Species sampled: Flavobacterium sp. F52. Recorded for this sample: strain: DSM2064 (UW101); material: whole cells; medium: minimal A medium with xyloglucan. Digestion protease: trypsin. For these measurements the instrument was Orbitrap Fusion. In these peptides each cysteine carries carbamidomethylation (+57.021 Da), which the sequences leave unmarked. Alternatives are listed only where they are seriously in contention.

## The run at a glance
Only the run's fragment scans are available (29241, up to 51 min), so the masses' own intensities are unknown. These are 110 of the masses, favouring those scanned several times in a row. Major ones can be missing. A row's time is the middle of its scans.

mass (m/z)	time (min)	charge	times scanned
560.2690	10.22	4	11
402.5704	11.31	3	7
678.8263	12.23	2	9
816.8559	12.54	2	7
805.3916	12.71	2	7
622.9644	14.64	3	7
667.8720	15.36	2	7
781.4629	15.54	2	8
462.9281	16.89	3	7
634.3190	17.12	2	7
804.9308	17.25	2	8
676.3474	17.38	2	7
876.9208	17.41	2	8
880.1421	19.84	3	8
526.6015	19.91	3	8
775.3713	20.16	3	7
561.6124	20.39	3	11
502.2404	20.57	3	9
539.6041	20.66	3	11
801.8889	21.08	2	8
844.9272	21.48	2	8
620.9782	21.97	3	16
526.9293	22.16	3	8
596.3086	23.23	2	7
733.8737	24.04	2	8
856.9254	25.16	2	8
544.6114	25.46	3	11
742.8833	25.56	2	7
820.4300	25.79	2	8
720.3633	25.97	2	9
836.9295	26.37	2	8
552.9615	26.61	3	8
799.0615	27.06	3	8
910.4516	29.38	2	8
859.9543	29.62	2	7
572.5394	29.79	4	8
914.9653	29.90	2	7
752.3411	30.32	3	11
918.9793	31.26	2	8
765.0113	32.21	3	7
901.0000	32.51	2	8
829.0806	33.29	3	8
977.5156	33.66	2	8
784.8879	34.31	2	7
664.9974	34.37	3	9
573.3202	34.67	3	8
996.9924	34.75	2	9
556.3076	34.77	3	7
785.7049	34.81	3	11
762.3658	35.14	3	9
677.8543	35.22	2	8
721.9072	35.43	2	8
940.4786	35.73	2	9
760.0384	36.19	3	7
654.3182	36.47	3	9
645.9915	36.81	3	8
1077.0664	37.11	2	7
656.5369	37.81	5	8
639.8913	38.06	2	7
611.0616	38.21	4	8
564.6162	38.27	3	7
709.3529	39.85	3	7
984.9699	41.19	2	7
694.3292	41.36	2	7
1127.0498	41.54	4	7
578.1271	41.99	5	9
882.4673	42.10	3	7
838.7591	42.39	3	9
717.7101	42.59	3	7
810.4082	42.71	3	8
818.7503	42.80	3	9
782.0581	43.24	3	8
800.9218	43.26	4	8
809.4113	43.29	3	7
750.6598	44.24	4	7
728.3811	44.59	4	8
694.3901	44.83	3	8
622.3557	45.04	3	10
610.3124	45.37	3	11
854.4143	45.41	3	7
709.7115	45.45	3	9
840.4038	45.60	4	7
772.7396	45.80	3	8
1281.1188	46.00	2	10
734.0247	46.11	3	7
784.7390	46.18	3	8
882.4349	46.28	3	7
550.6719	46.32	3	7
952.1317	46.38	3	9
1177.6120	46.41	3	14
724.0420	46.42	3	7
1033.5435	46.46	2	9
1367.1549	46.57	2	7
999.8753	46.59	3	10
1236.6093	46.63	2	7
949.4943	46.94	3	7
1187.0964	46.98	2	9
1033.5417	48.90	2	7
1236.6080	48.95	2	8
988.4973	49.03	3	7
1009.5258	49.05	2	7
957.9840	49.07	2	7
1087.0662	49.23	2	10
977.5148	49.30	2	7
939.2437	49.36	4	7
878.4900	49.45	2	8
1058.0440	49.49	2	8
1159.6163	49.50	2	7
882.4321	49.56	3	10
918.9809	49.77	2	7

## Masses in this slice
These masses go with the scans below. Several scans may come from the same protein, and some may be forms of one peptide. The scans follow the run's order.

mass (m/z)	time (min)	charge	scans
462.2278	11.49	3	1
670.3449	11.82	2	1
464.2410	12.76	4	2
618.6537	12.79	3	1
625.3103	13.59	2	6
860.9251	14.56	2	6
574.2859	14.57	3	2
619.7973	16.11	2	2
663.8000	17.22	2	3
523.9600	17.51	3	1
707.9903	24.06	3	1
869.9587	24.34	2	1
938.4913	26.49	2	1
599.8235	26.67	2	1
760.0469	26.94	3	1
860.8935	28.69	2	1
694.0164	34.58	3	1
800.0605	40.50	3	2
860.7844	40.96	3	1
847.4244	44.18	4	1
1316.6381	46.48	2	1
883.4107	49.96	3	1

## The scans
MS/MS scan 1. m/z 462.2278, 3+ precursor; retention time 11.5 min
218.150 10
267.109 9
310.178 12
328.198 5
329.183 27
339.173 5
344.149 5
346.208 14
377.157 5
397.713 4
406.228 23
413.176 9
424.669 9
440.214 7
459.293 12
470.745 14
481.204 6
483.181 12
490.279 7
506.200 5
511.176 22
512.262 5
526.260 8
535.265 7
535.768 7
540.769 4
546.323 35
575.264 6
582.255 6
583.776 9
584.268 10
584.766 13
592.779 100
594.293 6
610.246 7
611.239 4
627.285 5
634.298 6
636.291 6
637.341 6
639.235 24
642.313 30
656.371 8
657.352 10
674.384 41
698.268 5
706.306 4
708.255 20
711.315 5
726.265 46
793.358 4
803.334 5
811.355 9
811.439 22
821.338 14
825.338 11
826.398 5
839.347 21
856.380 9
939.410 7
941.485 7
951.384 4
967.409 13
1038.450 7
Matched peaks: 218.150 = y2 +AK; 346.208 = y3 +Q; 459.293 = y4 +I; 546.323 = y5 +S; 674.384 = y6 +Q; 811.439 = y7 +H; 406.228 = y7++; 470.745 = y8++ +E; 535.265 = y9++ +E; 592.779 = y10++ +D; 642.313 = y11++ +V; 839.347 = b7; 584.268 = b10++ +SIQ; 328.198 = y3-H2O; 329.183 = y3-NH3; 656.371 = y6-H2O; 657.352 = y6-NH3; 397.713 = y7-NH3++; 526.260 = y9-H2O++; 583.776 = y10-H2O++; 821.338 = b7-H2O; 575.264 = b10-H2O++; 811.355 = a7; 267.109 = internal EH; 511.176 = internal DEEH; 535.768 = y9++ isotope; 584.766 = b10++ isotope
Putative IDs:
#1 TVDEEHQSIQAK (confidence 99%)

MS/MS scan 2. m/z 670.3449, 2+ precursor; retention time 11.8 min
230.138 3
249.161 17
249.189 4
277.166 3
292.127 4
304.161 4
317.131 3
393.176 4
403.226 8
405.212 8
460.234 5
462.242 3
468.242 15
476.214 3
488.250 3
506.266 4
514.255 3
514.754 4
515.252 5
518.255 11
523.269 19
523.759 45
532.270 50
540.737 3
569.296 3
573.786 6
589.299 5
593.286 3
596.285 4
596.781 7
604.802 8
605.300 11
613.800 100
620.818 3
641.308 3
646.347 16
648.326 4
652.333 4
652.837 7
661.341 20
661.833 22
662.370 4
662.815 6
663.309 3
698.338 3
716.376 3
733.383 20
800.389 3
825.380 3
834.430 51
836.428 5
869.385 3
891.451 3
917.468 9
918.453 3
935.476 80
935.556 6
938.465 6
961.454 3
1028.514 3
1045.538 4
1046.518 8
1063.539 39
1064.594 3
Matched peaks: 304.161 = y2 +ER; 403.226 = y3 +V; 518.255 = y4 +D; 646.347 = y5 +K; 733.383 = y6 +S; 834.430 = y7 +T; 935.476 = y8 +T; 468.242 = y8++; 1063.539 = y9 +Q; 532.270 = y9++; 613.800 = y10++ +Y; 405.212 = b3 +IYQ; 506.266 = b4 +T; 917.468 = y8-H2O; 918.453 = y8-NH3; 1045.538 = y9-H2O; 1046.518 = y9-NH3; 523.269 = y9-H2O++; 523.759 = y9-NH3++; 604.802 = y10-H2O++; 488.250 = b4-H2O; 589.299 = b5-H2O; 460.234 = b8-H2O++; 249.161 = a2; 661.341 = parent-H2O++; 661.833 = parent-NH3++; 292.127 = internal YQ; 393.176 = internal YQT; 605.300 = y10-H2O++ isotope
Putative IDs:
#1 IYQTTSKDVER (confidence 99%)

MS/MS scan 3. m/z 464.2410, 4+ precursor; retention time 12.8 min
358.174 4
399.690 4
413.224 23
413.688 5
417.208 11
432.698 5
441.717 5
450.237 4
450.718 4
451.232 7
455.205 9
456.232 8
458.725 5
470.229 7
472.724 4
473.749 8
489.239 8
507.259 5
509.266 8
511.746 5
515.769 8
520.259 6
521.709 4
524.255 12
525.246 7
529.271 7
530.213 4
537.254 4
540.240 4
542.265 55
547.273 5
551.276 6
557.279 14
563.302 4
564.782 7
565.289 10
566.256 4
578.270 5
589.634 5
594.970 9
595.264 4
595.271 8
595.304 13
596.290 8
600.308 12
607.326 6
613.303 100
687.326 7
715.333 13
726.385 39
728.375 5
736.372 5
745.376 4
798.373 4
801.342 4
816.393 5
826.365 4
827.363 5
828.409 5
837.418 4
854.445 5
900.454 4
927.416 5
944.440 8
Matched peaks: 413.224 = y3 +THR; 542.265 = y4 +E; 613.303 = y5 +A; 726.385 = y6 +I; 854.445 = y7 +Q; 557.279 = y14+++; 594.970 = y15+++ +L; 564.782 = b10++; 524.255 = y4-H2O; 837.418 = y7-NH3; 441.717 = b8-NH3++; 529.271 = internal DREK; 595.304 = y15+++ isotope
Putative IDs:
#1 ALADREKDTQIAETHR (confidence 99%)

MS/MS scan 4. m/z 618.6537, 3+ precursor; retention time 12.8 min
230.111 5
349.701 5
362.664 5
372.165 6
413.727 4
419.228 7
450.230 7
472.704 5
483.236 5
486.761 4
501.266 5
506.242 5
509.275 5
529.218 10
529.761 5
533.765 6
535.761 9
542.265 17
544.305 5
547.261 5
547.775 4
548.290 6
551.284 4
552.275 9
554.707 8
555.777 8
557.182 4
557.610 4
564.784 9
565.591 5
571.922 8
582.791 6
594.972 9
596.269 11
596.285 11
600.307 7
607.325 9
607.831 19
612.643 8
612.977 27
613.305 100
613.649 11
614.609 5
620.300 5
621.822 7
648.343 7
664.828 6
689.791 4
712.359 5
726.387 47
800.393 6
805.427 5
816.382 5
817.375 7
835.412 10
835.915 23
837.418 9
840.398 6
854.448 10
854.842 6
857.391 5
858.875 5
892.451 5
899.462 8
Same neutral mass as scan 3, at another charge and at about the same time. The peaks in common include that scan's b10++, y4, y5, y6, y7 and y15+++.
Matched peaks: 542.265 = y4; 613.305 = y5 +A; 726.387 = y6 +I; 854.448 = y7 +Q; 535.761 = y9++ +DT; 835.412 = y14++; 594.972 = y15+++ +L; 899.462 = b8; 450.230 = b8++; 564.784 = b10++ +TQ; 596.285 = y5-NH3; 837.418 = y7-NH3; 509.275 = b5-H2O; 555.777 = b10-H2O++; 648.343 = b12-NH3++; 712.359 = b13-H2O++; 612.643 = parent-H2O+++; 612.977 = parent-NH3+++; 230.111 = internal TQ
Putative IDs:
#1 ALADREKDTQIAETHR (confidence 90%)

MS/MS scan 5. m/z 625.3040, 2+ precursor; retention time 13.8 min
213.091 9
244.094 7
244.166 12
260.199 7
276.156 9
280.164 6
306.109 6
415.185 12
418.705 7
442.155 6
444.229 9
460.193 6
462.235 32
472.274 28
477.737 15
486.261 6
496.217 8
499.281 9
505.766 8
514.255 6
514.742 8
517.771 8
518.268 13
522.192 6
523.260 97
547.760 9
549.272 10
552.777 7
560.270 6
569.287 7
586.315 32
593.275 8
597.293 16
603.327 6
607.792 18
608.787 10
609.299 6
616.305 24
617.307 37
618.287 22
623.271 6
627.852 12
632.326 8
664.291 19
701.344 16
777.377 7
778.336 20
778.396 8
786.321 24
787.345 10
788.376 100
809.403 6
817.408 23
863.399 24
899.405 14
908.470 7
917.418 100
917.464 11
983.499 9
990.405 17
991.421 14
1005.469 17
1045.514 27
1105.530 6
Matched peaks: 260.199 = y2 +LK; 472.274 = y4 +PD; 586.315 = y5 +N; 701.344 = y6 +D; 788.376 = y7 +S; 917.418 = y8 +E; 1045.514 = y9 +K; 523.260 = y9++; 462.235 = b4; 549.272 = b5 +S; 664.291 = b6 +D; 778.336 = b7 +N; 990.405 = b9 +PD; 569.287 = y5-NH3; 899.405 = y8-H2O; 514.255 = y9-H2O++; 514.742 = y9-NH3++; 444.229 = b4-H2O; 616.305 = parent-H2O++; 442.155 = internal DNPD
Putative IDs:
#1 GFKESDNPDLK (confidence 99%)

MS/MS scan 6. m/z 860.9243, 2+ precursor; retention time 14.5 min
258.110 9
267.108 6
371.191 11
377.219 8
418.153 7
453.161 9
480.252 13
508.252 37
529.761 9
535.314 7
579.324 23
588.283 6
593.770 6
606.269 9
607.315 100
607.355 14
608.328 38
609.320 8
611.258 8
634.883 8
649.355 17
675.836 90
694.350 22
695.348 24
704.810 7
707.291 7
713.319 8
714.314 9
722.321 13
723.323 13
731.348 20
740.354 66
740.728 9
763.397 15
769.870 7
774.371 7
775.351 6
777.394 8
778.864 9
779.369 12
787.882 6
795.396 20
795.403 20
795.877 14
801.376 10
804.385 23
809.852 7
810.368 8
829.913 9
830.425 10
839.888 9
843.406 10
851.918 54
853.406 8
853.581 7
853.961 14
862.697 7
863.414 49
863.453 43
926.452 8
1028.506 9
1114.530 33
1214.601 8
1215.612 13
Matched peaks: 535.314 = y5; 649.355 = y6 +N; 763.397 = y7 +N; 926.452 = y8 +Y; 1114.530 = y10 +ST; 675.836 = y12++ +HV; 740.354 = y13++ +E; 804.385 = y14++ +Q; 371.191 = b3 +IQE; 508.252 = b4 +H; 607.315 = b5 +V; 694.350 = b6 +S; 795.396 = b7 +T; 593.770 = b10++ +YNN; 731.348 = b13++ +SST; 787.882 = b14++ +I; 795.877 = y14-NH3++; 777.394 = b7-H2O; 722.321 = b13-H2O++; 778.864 = b14-H2O++; 779.369 = b14-NH3++; 480.252 = a4; 579.324 = a5; 851.918 = parent-H2O++; 258.110 = internal QE; 267.108 = internal EH
Putative IDs:
#1 IQEHVSTYNNSSTIK (confidence 99%)

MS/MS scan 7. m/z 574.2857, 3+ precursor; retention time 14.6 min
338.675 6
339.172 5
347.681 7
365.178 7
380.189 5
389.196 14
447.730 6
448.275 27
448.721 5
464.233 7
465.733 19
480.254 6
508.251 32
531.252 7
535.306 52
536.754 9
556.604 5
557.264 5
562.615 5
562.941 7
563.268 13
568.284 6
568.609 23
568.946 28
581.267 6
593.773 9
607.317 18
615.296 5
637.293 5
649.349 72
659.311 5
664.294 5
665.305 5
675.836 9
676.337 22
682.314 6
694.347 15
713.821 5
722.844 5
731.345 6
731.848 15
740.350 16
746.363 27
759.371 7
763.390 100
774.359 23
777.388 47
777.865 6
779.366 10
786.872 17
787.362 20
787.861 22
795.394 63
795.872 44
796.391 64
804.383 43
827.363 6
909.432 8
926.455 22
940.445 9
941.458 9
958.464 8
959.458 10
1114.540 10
The same neutral mass as scan 6, at another charge and at about the same time. Shared peaks include scan 6's y5, y6, y7, y8, y10, y12++, y13++ and y14++.
Matched peaks: 448.275 = y4; 535.306 = y5 +S; 649.349 = y6 +N; 763.390 = y7 +N; 926.455 = y8 +Y; 1114.540 = y10 +ST; 675.836 = y12++ +HV; 740.350 = y13++ +E; 804.383 = y14++ +Q; 508.251 = b4; 607.317 = b5 +V; 694.347 = b6 +S; 347.681 = b6++; 795.394 = b7 +T; 958.464 = b8 +Y; 536.754 = b9++ +N; 593.773 = b10++ +N; 637.293 = b11++ +S; 787.861 = b14++ +STI; 746.363 = y7-NH3; 909.432 = y8-NH3; 731.848 = y13-NH3++; 795.872 = y14-NH3++; 676.337 = b6-H2O; 338.675 = b6-H2O++; 777.388 = b7-H2O; 389.196 = b7-H2O++; 940.445 = b8-H2O; 779.366 = b14-NH3++; 480.254 = a4; 568.284 = parent-H2O+++; 568.609 = parent-NH3+++; 568.946 = parent-NH3+++ isotope; 796.391 = b7 isotope
Putative IDs:
#1 IQEHVSTYNNSSTIK (confidence 99%)

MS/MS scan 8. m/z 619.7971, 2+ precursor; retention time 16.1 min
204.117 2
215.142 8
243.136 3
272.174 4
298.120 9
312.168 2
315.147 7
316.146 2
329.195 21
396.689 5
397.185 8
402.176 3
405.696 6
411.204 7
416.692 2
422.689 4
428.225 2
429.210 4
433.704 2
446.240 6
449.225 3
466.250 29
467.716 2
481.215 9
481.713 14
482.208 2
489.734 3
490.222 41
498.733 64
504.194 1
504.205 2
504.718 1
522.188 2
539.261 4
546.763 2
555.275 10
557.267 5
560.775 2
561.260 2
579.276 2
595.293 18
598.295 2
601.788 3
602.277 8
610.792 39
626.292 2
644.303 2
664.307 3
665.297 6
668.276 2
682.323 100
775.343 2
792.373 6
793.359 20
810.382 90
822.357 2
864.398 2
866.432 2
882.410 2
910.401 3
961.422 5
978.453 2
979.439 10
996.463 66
Matched peaks: 272.174 = y2 +PR; 329.195 = y3 +G; 466.250 = y4 +H; 595.293 = y5 +E; 682.323 = y6 +S; 810.382 = y7 +Q; 405.696 = y7++; 996.463 = y8 +W; 498.733 = y8++; 555.275 = y9++ +I; 243.136 = b2 +EI; 429.210 = b3 +W; 557.267 = b4 +Q; 644.303 = b5 +S; 910.401 = b7 +EH; 312.168 = y3-NH3; 449.225 = y4-NH3; 664.307 = y6-H2O; 665.297 = y6-NH3; 792.373 = y7-H2O; 793.359 = y7-NH3; 396.689 = y7-H2O++; 397.185 = y7-NH3++; 978.453 = y8-H2O; 979.439 = y8-NH3; 489.734 = y8-H2O++; 490.222 = y8-NH3++; 546.763 = y9-NH3++; 411.204 = b3-H2O; 539.261 = b4-H2O; 626.292 = b5-H2O; 215.142 = a2; 882.410 = a7; 610.792 = parent-H2O++; 402.176 = internal WQS; 428.225 = internal IWQ
Putative IDs:
#1 EIWQSEHGPR (confidence 95%)

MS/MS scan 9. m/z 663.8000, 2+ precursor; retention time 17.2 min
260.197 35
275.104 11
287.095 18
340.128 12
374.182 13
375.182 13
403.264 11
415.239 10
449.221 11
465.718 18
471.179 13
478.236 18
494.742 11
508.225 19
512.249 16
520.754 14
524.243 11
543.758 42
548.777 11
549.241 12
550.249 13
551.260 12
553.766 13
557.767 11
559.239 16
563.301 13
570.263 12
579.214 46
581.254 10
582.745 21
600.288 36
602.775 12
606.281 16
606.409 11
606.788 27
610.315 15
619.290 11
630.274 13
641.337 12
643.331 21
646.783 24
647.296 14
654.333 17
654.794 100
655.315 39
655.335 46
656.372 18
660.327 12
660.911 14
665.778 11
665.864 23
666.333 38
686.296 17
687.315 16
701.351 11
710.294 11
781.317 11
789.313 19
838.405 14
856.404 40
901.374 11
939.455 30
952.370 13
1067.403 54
Matched peaks: 260.197 = y2 +IK; 701.351 = y5 +YYD; 838.405 = y6 +H; 939.455 = y7 +T; 520.754 = y8++ +T; 606.281 = y10++ +GN; 287.095 = b3 +DGN; 789.313 = b7; 952.370 = b8 +Y; 1067.403 = b9 +D; 512.249 = y8-NH3++; 471.179 = b5-H2O; 654.794 = parent-H2O++; 579.214 = internal HYYD
Putative IDs:
#1 DGNTTHYYDIK (confidence 99%)

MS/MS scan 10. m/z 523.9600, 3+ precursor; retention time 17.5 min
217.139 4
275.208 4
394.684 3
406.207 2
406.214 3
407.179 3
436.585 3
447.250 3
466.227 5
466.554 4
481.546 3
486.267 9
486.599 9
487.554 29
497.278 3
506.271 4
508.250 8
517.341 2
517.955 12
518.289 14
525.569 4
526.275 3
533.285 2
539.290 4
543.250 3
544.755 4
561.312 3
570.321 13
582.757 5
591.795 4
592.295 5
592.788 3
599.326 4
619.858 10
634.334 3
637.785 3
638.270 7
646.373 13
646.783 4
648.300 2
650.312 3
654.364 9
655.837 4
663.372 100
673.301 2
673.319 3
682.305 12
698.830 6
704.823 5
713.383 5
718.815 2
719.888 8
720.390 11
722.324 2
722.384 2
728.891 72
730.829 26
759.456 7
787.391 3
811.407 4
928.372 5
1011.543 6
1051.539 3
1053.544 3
Matched peaks: 275.208 = y2 +KK; 517.341 = y4 +EI; 646.373 = y5 +E; 759.456 = y6 +I; 1011.543 = y8 +DH; 506.271 = y8++; 570.321 = y9++ +K; 619.858 = y10++ +V; 663.372 = y11++ +S; 728.891 = y12++ +M; 486.267 = y12+++; 811.407 = b7; 406.207 = b7++; 1053.544 = b9 +IE; 591.795 = b10++ +E; 497.278 = y8-H2O++; 561.312 = y9-H2O++; 654.364 = y11-H2O++; 719.888 = y12-H2O++; 720.390 = y12-NH3++; 217.139 = a2; 517.955 = parent-H2O+++; 518.289 = parent-NH3+++; 486.599 = y12+++ isotope; 592.295 = b10++ isotope
Putative IDs:
#1 IMSVKDHIEEIKK (confidence 99%)

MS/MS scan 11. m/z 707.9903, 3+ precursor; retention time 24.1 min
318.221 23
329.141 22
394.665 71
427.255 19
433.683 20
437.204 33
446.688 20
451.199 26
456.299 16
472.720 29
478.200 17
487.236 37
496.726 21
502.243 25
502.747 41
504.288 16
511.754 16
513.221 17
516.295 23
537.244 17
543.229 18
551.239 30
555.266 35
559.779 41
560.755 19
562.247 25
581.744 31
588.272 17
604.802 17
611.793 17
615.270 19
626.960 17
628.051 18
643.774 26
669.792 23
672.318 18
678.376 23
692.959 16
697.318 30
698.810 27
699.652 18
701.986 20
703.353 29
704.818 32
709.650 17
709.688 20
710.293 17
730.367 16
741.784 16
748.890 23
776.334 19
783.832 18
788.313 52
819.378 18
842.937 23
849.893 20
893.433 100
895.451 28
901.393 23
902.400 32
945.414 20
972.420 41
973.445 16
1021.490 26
Matched peaks: 893.433 = y8; 1021.490 = y9 +Q; 788.313 = b6; 394.665 = b6++; 901.393 = b7 +L; 451.199 = b7++; 972.420 = b8 +A; 551.239 = b9++ +E; 615.270 = b10++ +Q; 643.774 = b11++ +G; 819.378 = y7-NH3; 502.243 = y9-H2O++; 478.200 = b8-NH3++; 698.810 = b12-H2O++; 701.986 = parent-H2O+++; 329.141 = internal AEQ
Putative IDs:
#1 MYHNNQLAEQGQFDEGLK (confidence 90%)

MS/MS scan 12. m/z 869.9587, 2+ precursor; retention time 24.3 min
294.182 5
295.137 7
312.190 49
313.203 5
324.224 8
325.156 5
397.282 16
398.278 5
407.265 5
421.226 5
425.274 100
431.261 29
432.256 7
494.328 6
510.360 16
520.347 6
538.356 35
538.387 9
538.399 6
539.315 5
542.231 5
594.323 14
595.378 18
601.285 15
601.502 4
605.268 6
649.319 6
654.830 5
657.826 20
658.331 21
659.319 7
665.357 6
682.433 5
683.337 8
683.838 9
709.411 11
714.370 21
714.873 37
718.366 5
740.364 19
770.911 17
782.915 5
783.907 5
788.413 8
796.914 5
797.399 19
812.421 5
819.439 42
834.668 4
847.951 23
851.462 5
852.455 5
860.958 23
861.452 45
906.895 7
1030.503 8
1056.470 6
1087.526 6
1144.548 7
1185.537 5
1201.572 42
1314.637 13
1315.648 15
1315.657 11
Matched peaks: 431.261 = y4; 594.323 = y5 +Y; 665.357 = y6 +A; 1030.503 = y9 +HNN; 1087.526 = y10 +G; 1144.548 = y11 +G; 1201.572 = y12 +G; 601.285 = y12++; 1314.637 = y13 +I; 657.826 = y13++; 714.370 = y14++ +I; 770.911 = y15++ +I; 819.439 = y16++ +P; 312.190 = b3 +TPI; 425.274 = b4 +I; 538.356 = b5 +I; 595.378 = b6 +G; 709.411 = b8 +GG; 654.830 = b13++; 683.337 = b14++ +G; 740.364 = b15++ +N; 796.914 = b16++ +I; 649.319 = y13-NH3++; 294.182 = b3-H2O; 407.265 = b4-H2O; 520.347 = b5-H2O; 397.282 = a4; 510.360 = a5; 860.958 = parent-H2O++; 861.452 = parent-NH3++; 324.224 = internal PII; 494.328 = internal PIIIG; 658.331 = y13++ isotope; 683.838 = b14++ isotope; 714.873 = y14++ isotope; 1315.648 = y13 isotope
Putative IDs:
#1 TPIIIGGGHNNAYGNIK (confidence 99%)

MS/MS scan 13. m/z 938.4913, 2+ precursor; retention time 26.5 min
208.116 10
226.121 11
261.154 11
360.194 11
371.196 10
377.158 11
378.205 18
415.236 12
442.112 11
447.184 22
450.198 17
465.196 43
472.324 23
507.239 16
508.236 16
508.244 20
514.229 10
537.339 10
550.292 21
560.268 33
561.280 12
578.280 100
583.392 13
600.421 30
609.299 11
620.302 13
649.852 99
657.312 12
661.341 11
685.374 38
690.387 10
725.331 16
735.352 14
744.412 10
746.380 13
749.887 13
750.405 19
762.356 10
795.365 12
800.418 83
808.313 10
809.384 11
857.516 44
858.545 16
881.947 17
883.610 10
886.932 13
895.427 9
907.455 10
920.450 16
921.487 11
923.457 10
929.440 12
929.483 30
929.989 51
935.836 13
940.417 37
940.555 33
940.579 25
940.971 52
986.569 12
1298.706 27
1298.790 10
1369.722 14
Matched peaks: 472.324 = y4; 600.421 = y5 +K; 857.516 = y8 +AAD; 986.569 = y9 +E; 1298.706 = y12 +PSQ; 649.852 = y12++; 1369.722 = y13 +A; 685.374 = y13++; 749.887 = y14++ +E; 800.418 = y15++ +T; 881.947 = y16++ +Y; 378.205 = b3 +IYT; 507.239 = b4 +E; 578.280 = b5 +A; 762.356 = b7 +PS; 583.392 = y5-NH3; 360.194 = b3-H2O; 560.268 = b5-H2O; 657.312 = b6-H2O; 929.483 = parent-H2O++; 929.989 = parent-NH3++; 465.196 = internal YTEA
Putative IDs:
#1 IYTEAPSQEAADKLALR (confidence 99%)

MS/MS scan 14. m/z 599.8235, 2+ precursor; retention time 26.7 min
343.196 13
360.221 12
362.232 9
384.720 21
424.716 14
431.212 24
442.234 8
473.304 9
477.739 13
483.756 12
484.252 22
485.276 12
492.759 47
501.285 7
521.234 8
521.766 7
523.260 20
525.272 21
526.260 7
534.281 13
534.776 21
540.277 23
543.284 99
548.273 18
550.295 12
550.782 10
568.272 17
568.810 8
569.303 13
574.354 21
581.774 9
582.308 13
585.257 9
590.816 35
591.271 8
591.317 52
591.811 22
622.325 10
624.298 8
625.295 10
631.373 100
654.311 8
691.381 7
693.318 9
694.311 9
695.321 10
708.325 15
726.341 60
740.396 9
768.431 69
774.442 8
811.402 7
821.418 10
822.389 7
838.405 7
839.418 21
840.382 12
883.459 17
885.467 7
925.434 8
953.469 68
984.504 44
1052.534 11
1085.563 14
Matched peaks: 360.221 = y3 +NVK; 473.304 = y4 +I; 574.354 = y5 +T; 631.373 = y6 +G; 768.431 = y7 +H; 384.720 = y7++; 883.459 = y8 +D; 442.234 = y8++; 984.504 = y9 +T; 492.759 = y9++; 1085.563 = y10 +T; 543.284 = y10++; 431.212 = b4; 568.272 = b5 +H; 625.295 = b6 +G; 726.341 = b7 +T; 839.418 = b8 +I; 953.469 = b9 +N; 1052.534 = b10 +V; 343.196 = y3-NH3; 483.756 = y9-H2O++; 484.252 = y9-NH3++; 534.281 = y10-H2O++; 534.776 = y10-NH3++; 708.325 = b7-H2O; 821.418 = b8-H2O; 540.277 = a5; 590.816 = parent-H2O++; 591.317 = parent-NH3++
Putative IDs:
#1 LTTDHGTINVK (confidence 99%)

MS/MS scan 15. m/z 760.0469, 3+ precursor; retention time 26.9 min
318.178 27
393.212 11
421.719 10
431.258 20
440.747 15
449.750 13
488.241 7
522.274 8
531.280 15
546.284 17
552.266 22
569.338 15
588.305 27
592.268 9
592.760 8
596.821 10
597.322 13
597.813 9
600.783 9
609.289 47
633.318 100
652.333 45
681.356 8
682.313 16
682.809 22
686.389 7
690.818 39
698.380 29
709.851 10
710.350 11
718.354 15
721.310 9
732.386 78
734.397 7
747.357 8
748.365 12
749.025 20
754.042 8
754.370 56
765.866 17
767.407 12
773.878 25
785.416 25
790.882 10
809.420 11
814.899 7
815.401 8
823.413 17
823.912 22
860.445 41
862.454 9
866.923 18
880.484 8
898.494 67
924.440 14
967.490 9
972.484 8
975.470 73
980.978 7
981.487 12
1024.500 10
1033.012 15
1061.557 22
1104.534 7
Matched peaks: 318.178 = y3 +GNK; 431.258 = y4 +I; 546.284 = y5 +D; 633.318 = y6 +S; 732.386 = y7 +V; 860.445 = y8 +Q; 975.470 = y9 +D; 488.241 = y9++; 552.266 = y10++ +Q; 609.289 = y11++ +N; 690.818 = y12++ +Y; 747.357 = y13++ +I; 790.882 = y14++ +S; 1033.012 = y18++; 569.338 = b5; 698.380 = b6 +E; 785.416 = b7 +S; 393.212 = b7++; 898.494 = b8 +I; 449.750 = b8++; 1061.557 = b9 +Y; 531.280 = b9++; 588.305 = b10++ +N; 652.333 = b11++ +Q; 709.851 = b12++ +D; 773.878 = b13++ +Q; 823.413 = b14++ +V; 866.923 = b15++ +S; 924.440 = b16++ +D; 980.978 = b17++ +I; 421.719 = y8-H2O++; 600.783 = y11-NH3++; 682.313 = y12-NH3++; 967.490 = y17-NH3++; 1024.500 = y18-NH3++; 681.356 = b6-NH3; 767.407 = b7-H2O; 880.484 = b8-H2O; 440.747 = b8-H2O++; 522.274 = b9-H2O++; 814.899 = b14-NH3++; 972.484 = b17-NH3++; 754.042 = parent-H2O+++; 754.370 = parent-NH3+++; 682.809 = y12-NH3++ isotope; 710.350 = b12++ isotope; 815.401 = b14-NH3++ isotope; 823.912 = b14++ isotope; 981.487 = b17++ isotope
Putative IDs:
#1 NVNKLESIYNQDQVSDIGNK (confidence 99%)

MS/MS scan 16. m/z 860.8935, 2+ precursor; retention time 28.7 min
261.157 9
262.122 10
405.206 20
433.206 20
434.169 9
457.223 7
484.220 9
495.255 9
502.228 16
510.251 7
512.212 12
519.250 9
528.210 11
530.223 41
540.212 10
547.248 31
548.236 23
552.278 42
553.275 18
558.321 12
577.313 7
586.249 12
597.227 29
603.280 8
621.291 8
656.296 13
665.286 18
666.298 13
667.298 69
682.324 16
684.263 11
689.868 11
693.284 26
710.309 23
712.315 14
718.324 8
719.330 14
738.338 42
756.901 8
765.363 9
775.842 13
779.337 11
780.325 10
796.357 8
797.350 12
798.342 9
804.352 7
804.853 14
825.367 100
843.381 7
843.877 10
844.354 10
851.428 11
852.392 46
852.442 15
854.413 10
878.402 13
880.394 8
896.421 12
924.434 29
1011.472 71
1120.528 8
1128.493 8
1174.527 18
Matched peaks: 261.157 = y2 +NK; 495.255 = y4 +AY; 552.278 = y5 +G; 667.298 = y6 +N[Deamidated]; 738.338 = y7 +A; 825.367 = y8 +S; 924.434 = y9 +V; 1011.472 = y10 +S; 1174.527 = y11 +Y; 718.324 = y13++ +FN; 775.842 = y14++ +D; 804.352 = y15++ +G; 433.206 = b4; 547.248 = b5 +N; 710.309 = b6 +Y; 797.350 = b7 +S; 896.421 = b8 +V; 530.223 = b5-NH3; 693.284 = b6-NH3; 779.337 = b7-H2O; 780.325 = b7-NH3; 878.402 = b8-H2O; 519.250 = a5; 852.392 = parent-NH3++; 512.212 = internal FNYS; 804.853 = y15++ isotope
Putative IDs:
#1 IGDFNYSVSAN[Deamidated]GAYNK (confidence 99%)

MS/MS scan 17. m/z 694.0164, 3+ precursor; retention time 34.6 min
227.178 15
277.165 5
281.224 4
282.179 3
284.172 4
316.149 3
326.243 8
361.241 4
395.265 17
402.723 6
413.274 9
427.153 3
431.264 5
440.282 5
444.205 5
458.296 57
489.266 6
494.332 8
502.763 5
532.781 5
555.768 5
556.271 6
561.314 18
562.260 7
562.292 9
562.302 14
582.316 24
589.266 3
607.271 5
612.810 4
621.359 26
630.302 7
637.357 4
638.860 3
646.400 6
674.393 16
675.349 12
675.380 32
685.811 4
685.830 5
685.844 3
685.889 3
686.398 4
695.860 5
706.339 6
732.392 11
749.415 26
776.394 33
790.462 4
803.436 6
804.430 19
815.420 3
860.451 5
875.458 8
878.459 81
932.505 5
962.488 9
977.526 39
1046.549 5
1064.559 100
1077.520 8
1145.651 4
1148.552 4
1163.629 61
Matched peaks: 413.274 = b4; 686.398 = b7 +VSS; 977.526 = b10 +YGA; 1064.559 = b11 +S; 282.179 = b3-H2O; 395.265 = b4-H2O; 494.332 = b5-H2O; 1046.549 = b11-H2O; 326.243 = internal LVL
Putative IDs:
#1 SLVLVSSYGASAQSSVFYSK (confidence 35%)

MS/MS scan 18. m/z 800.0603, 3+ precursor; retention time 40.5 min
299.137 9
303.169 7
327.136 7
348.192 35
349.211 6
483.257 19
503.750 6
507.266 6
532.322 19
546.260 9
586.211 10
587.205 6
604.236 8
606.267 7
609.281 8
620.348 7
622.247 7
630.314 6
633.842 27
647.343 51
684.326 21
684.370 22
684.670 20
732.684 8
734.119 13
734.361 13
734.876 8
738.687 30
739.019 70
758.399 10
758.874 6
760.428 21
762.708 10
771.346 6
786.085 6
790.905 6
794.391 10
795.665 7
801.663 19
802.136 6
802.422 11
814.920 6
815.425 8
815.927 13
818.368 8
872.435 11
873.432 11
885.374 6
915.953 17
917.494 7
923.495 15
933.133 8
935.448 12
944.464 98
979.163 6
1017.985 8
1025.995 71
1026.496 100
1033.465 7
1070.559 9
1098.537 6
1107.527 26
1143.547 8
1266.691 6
Matched peaks: none
Putative IDs: unassigned

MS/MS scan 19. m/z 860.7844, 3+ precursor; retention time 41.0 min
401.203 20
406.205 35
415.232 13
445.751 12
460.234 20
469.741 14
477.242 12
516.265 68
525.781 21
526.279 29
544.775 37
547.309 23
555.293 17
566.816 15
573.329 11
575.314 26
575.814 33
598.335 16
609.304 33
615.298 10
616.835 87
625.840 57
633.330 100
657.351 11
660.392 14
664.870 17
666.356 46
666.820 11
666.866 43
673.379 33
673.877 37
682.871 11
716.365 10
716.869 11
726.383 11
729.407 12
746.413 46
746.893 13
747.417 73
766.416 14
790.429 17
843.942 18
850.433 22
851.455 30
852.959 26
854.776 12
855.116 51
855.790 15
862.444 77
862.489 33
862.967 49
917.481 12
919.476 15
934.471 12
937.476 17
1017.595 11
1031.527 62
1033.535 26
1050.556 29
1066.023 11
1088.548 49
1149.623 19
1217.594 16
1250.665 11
Matched peaks: 406.205 = y4; 477.242 = y5 +A; 633.330 = y7 +GV; 746.413 = y8 +I; 934.471 = y10 +GM; 1031.527 = y11 +P; 516.265 = y11++; 1088.548 = y12 +G; 544.775 = y12++; 1217.594 = y13 +E; 609.304 = y13++; 716.365 = y15++ +TL; 850.433 = b8; 937.476 = b9 +S; 1050.556 = b10 +L; 525.781 = b10++; 1149.623 = b11 +V; 575.314 = b11++; 1250.665 = b12 +T; 625.840 = b12++; 746.893 = b14++ +LE; 919.476 = b9-H2O; 460.234 = b9-H2O++; 1033.535 = b10-NH3; 616.835 = b12-H2O++; 673.379 = b13-H2O++; 673.877 = b13-NH3++; 766.416 = b15-H2O++; 843.942 = b17-NH3++; 854.776 = parent-H2O+++; 855.116 = parent-NH3+++; 401.203 = internal TLEG; 555.293 = internal PGMIGV; 575.814 = b11++ isotope; 716.869 = y15++ isotope
Putative IDs:
#1 GISHIDNISLVTLEGPGMIGVAGSSR (confidence 99%)

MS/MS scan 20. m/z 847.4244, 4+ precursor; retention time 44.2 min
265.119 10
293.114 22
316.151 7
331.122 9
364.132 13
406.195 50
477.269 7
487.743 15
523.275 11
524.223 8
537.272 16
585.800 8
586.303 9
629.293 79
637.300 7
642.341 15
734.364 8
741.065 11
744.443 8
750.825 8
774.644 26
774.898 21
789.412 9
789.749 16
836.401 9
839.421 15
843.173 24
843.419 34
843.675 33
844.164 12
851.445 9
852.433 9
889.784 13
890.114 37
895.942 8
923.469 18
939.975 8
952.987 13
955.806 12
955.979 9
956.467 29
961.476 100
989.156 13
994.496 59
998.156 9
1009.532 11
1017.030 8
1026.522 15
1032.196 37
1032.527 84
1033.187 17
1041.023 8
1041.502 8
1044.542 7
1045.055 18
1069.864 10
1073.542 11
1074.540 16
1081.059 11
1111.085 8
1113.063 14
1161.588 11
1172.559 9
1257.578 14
Matched peaks: 839.421 = y9; 1017.030 = y19++; 789.412 = y22+++ +FSV; 851.445 = y23+++ +W; 889.784 = y24+++ +D; 923.469 = y25+++ +T; 961.476 = y26+++ +N; 994.496 = y27+++ +V; 1032.196 = y28+++ +L; 293.114 = b2 +YE; 406.195 = b3 +L; 265.119 = a2; 843.173 = parent-NH3++++; 331.122 = internal NTD; 789.749 = y22+++ isotope; 843.419 = parent-NH3++++ isotope; 843.675 = parent-NH3++++ 2nd isotope; 890.114 = y24+++ isotope; 1032.527 = y28+++ isotope
Putative IDs:
#1 YELVNTDWFSVLFRPSITQNHSLSFSGGGK (confidence 90%)

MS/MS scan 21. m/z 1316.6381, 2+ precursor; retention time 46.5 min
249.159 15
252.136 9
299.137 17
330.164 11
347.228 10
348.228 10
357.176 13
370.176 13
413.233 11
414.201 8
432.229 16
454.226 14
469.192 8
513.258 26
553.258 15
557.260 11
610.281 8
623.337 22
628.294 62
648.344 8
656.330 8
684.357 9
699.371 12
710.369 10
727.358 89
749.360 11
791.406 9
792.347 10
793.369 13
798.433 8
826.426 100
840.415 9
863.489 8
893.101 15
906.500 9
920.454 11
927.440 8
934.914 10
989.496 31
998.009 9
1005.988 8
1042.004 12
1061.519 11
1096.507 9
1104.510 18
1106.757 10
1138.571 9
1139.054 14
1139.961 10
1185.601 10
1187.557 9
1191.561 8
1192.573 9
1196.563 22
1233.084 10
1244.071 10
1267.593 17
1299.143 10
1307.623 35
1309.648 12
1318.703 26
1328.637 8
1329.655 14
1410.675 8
Matched peaks: 347.228 = y3 +VTK; 623.337 = y5 +FE; 710.369 = y6 +S; 1328.637 = y12; 1138.571 = y21++; 357.176 = b4; 414.201 = b5 +G; 513.258 = b6 +V; 628.294 = b7 +D; 727.358 = b8 +V; 826.426 = b9 +V; 989.496 = b10 +Y; 1104.510 = b11 +D; 1191.561 = b12 +S; 1187.557 = y22-NH3++; 610.281 = b7-H2O; 699.371 = a8; 798.433 = a9; 1307.623 = parent-H2O++; 330.164 = internal EVT; 1192.573 = b12 isotope
Putative IDs:
#1 VAAN[Deamidated]GVDVVYDSIGSTLMESFEVTK (confidence 95%)

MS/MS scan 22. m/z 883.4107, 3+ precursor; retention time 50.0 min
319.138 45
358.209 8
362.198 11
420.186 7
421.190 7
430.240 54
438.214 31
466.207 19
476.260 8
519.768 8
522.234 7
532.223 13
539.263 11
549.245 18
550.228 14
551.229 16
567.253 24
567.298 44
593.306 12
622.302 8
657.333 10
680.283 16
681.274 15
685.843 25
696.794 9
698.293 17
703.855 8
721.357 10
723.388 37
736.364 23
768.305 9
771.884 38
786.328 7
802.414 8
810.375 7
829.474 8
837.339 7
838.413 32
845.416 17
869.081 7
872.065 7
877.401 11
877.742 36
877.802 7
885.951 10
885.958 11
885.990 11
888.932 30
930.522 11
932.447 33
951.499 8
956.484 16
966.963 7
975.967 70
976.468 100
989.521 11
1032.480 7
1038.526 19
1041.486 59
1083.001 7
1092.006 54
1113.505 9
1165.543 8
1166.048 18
Matched peaks: 430.240 = y4; 567.298 = y5 +H; 723.388 = y7 +GV; 362.198 = y7++; 838.413 = y8 +D; 951.499 = y9 +L; 1038.526 = y10 +S; 519.768 = y10++; 593.306 = y11++ +F; 657.333 = y13++ +GA; 685.843 = y14++ +G; 736.364 = y15++ +T; 771.884 = y16++ +A; 845.416 = y17++ +F; 888.932 = y18++ +S; 932.447 = y19++ +S; 975.967 = y20++ +S; 1041.486 = y21++ +M; 1092.006 = y22++ +T; 1165.543 = y23++ +F; 319.138 = b3 +FGN; 466.207 = b4 +F; 567.253 = b5 +T; 698.293 = b6 +M; 966.963 = y20-H2O++; 1032.480 = y21-H2O++; 1083.001 = y22-H2O++; 549.245 = b5-H2O; 550.228 = b5-NH3; 680.283 = b6-H2O; 681.274 = b6-NH3; 768.305 = b7-NH3; 438.214 = a4; 539.263 = a5; 877.401 = parent-H2O+++; 877.742 = parent-NH3+++; 420.186 = internal GNFT; 976.468 = y20++ isotope; 1166.048 = y23++ isotope
Putative IDs:
#1 FGNFTMSSSFATGGAFSLDGVHPSAR (confidence 99%)

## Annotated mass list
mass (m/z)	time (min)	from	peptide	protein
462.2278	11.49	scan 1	TVDEEHQSIQAK	-
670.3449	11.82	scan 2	IYQTTSKDVER	-
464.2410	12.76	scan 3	ALADREKDTQIAETHR	-
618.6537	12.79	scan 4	ALADREKDTQIAETHR	-
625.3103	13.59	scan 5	GFKESDNPDLK	-
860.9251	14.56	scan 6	IQEHVSTYNNSSTIK	-
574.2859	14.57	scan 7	IQEHVSTYNNSSTIK	-
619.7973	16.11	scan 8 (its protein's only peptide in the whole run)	EIWQSEHGPR	Soluble aldose sugar dehydrogenase YliI (A0AAC9GJ82) (rests on one peptide)
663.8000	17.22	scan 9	DGNTTHYYDIK	-
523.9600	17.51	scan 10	IMSVKDHIEEIKK	-
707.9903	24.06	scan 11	MYHNNQLAEQGQFDEGLK	-
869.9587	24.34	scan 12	TPIIIGGGHNNAYGNIK	Formiminoglutamase (A0ABY0LSM0)
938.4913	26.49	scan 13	IYTEAPSQEAADKLALR	-
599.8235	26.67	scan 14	LTTDHGTINVK	Transcriptional regulatory protein SrrA (A0AAC9GJR4)
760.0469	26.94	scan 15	NVNKLESIYNQDQVSDIGNK	TonB-dependent Receptor Plug Domain protein (A0AAC9GJH4)
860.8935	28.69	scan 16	IGDFNYSVSAN[Deamidated]GAYNK	-
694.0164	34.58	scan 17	SLVLVSSYGASAQSSVFYSK (only a guess)	-
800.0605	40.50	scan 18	unassigned	-
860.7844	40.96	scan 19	GISHIDNISLVTLEGPGMIGVAGSSR	-
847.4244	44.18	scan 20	YELVNTDWFSVLFRPSITQNHSLSFSGGGK	-
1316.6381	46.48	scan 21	VAAN[Deamidated]GVDVVYDSIGSTLMESFEVTK	-
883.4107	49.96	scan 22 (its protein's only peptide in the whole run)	FGNFTMSSSFATGGAFSLDGVHPSAR	G-D-S-L family lipolytic protein (A0ABY0LCL9) (rests on one peptide)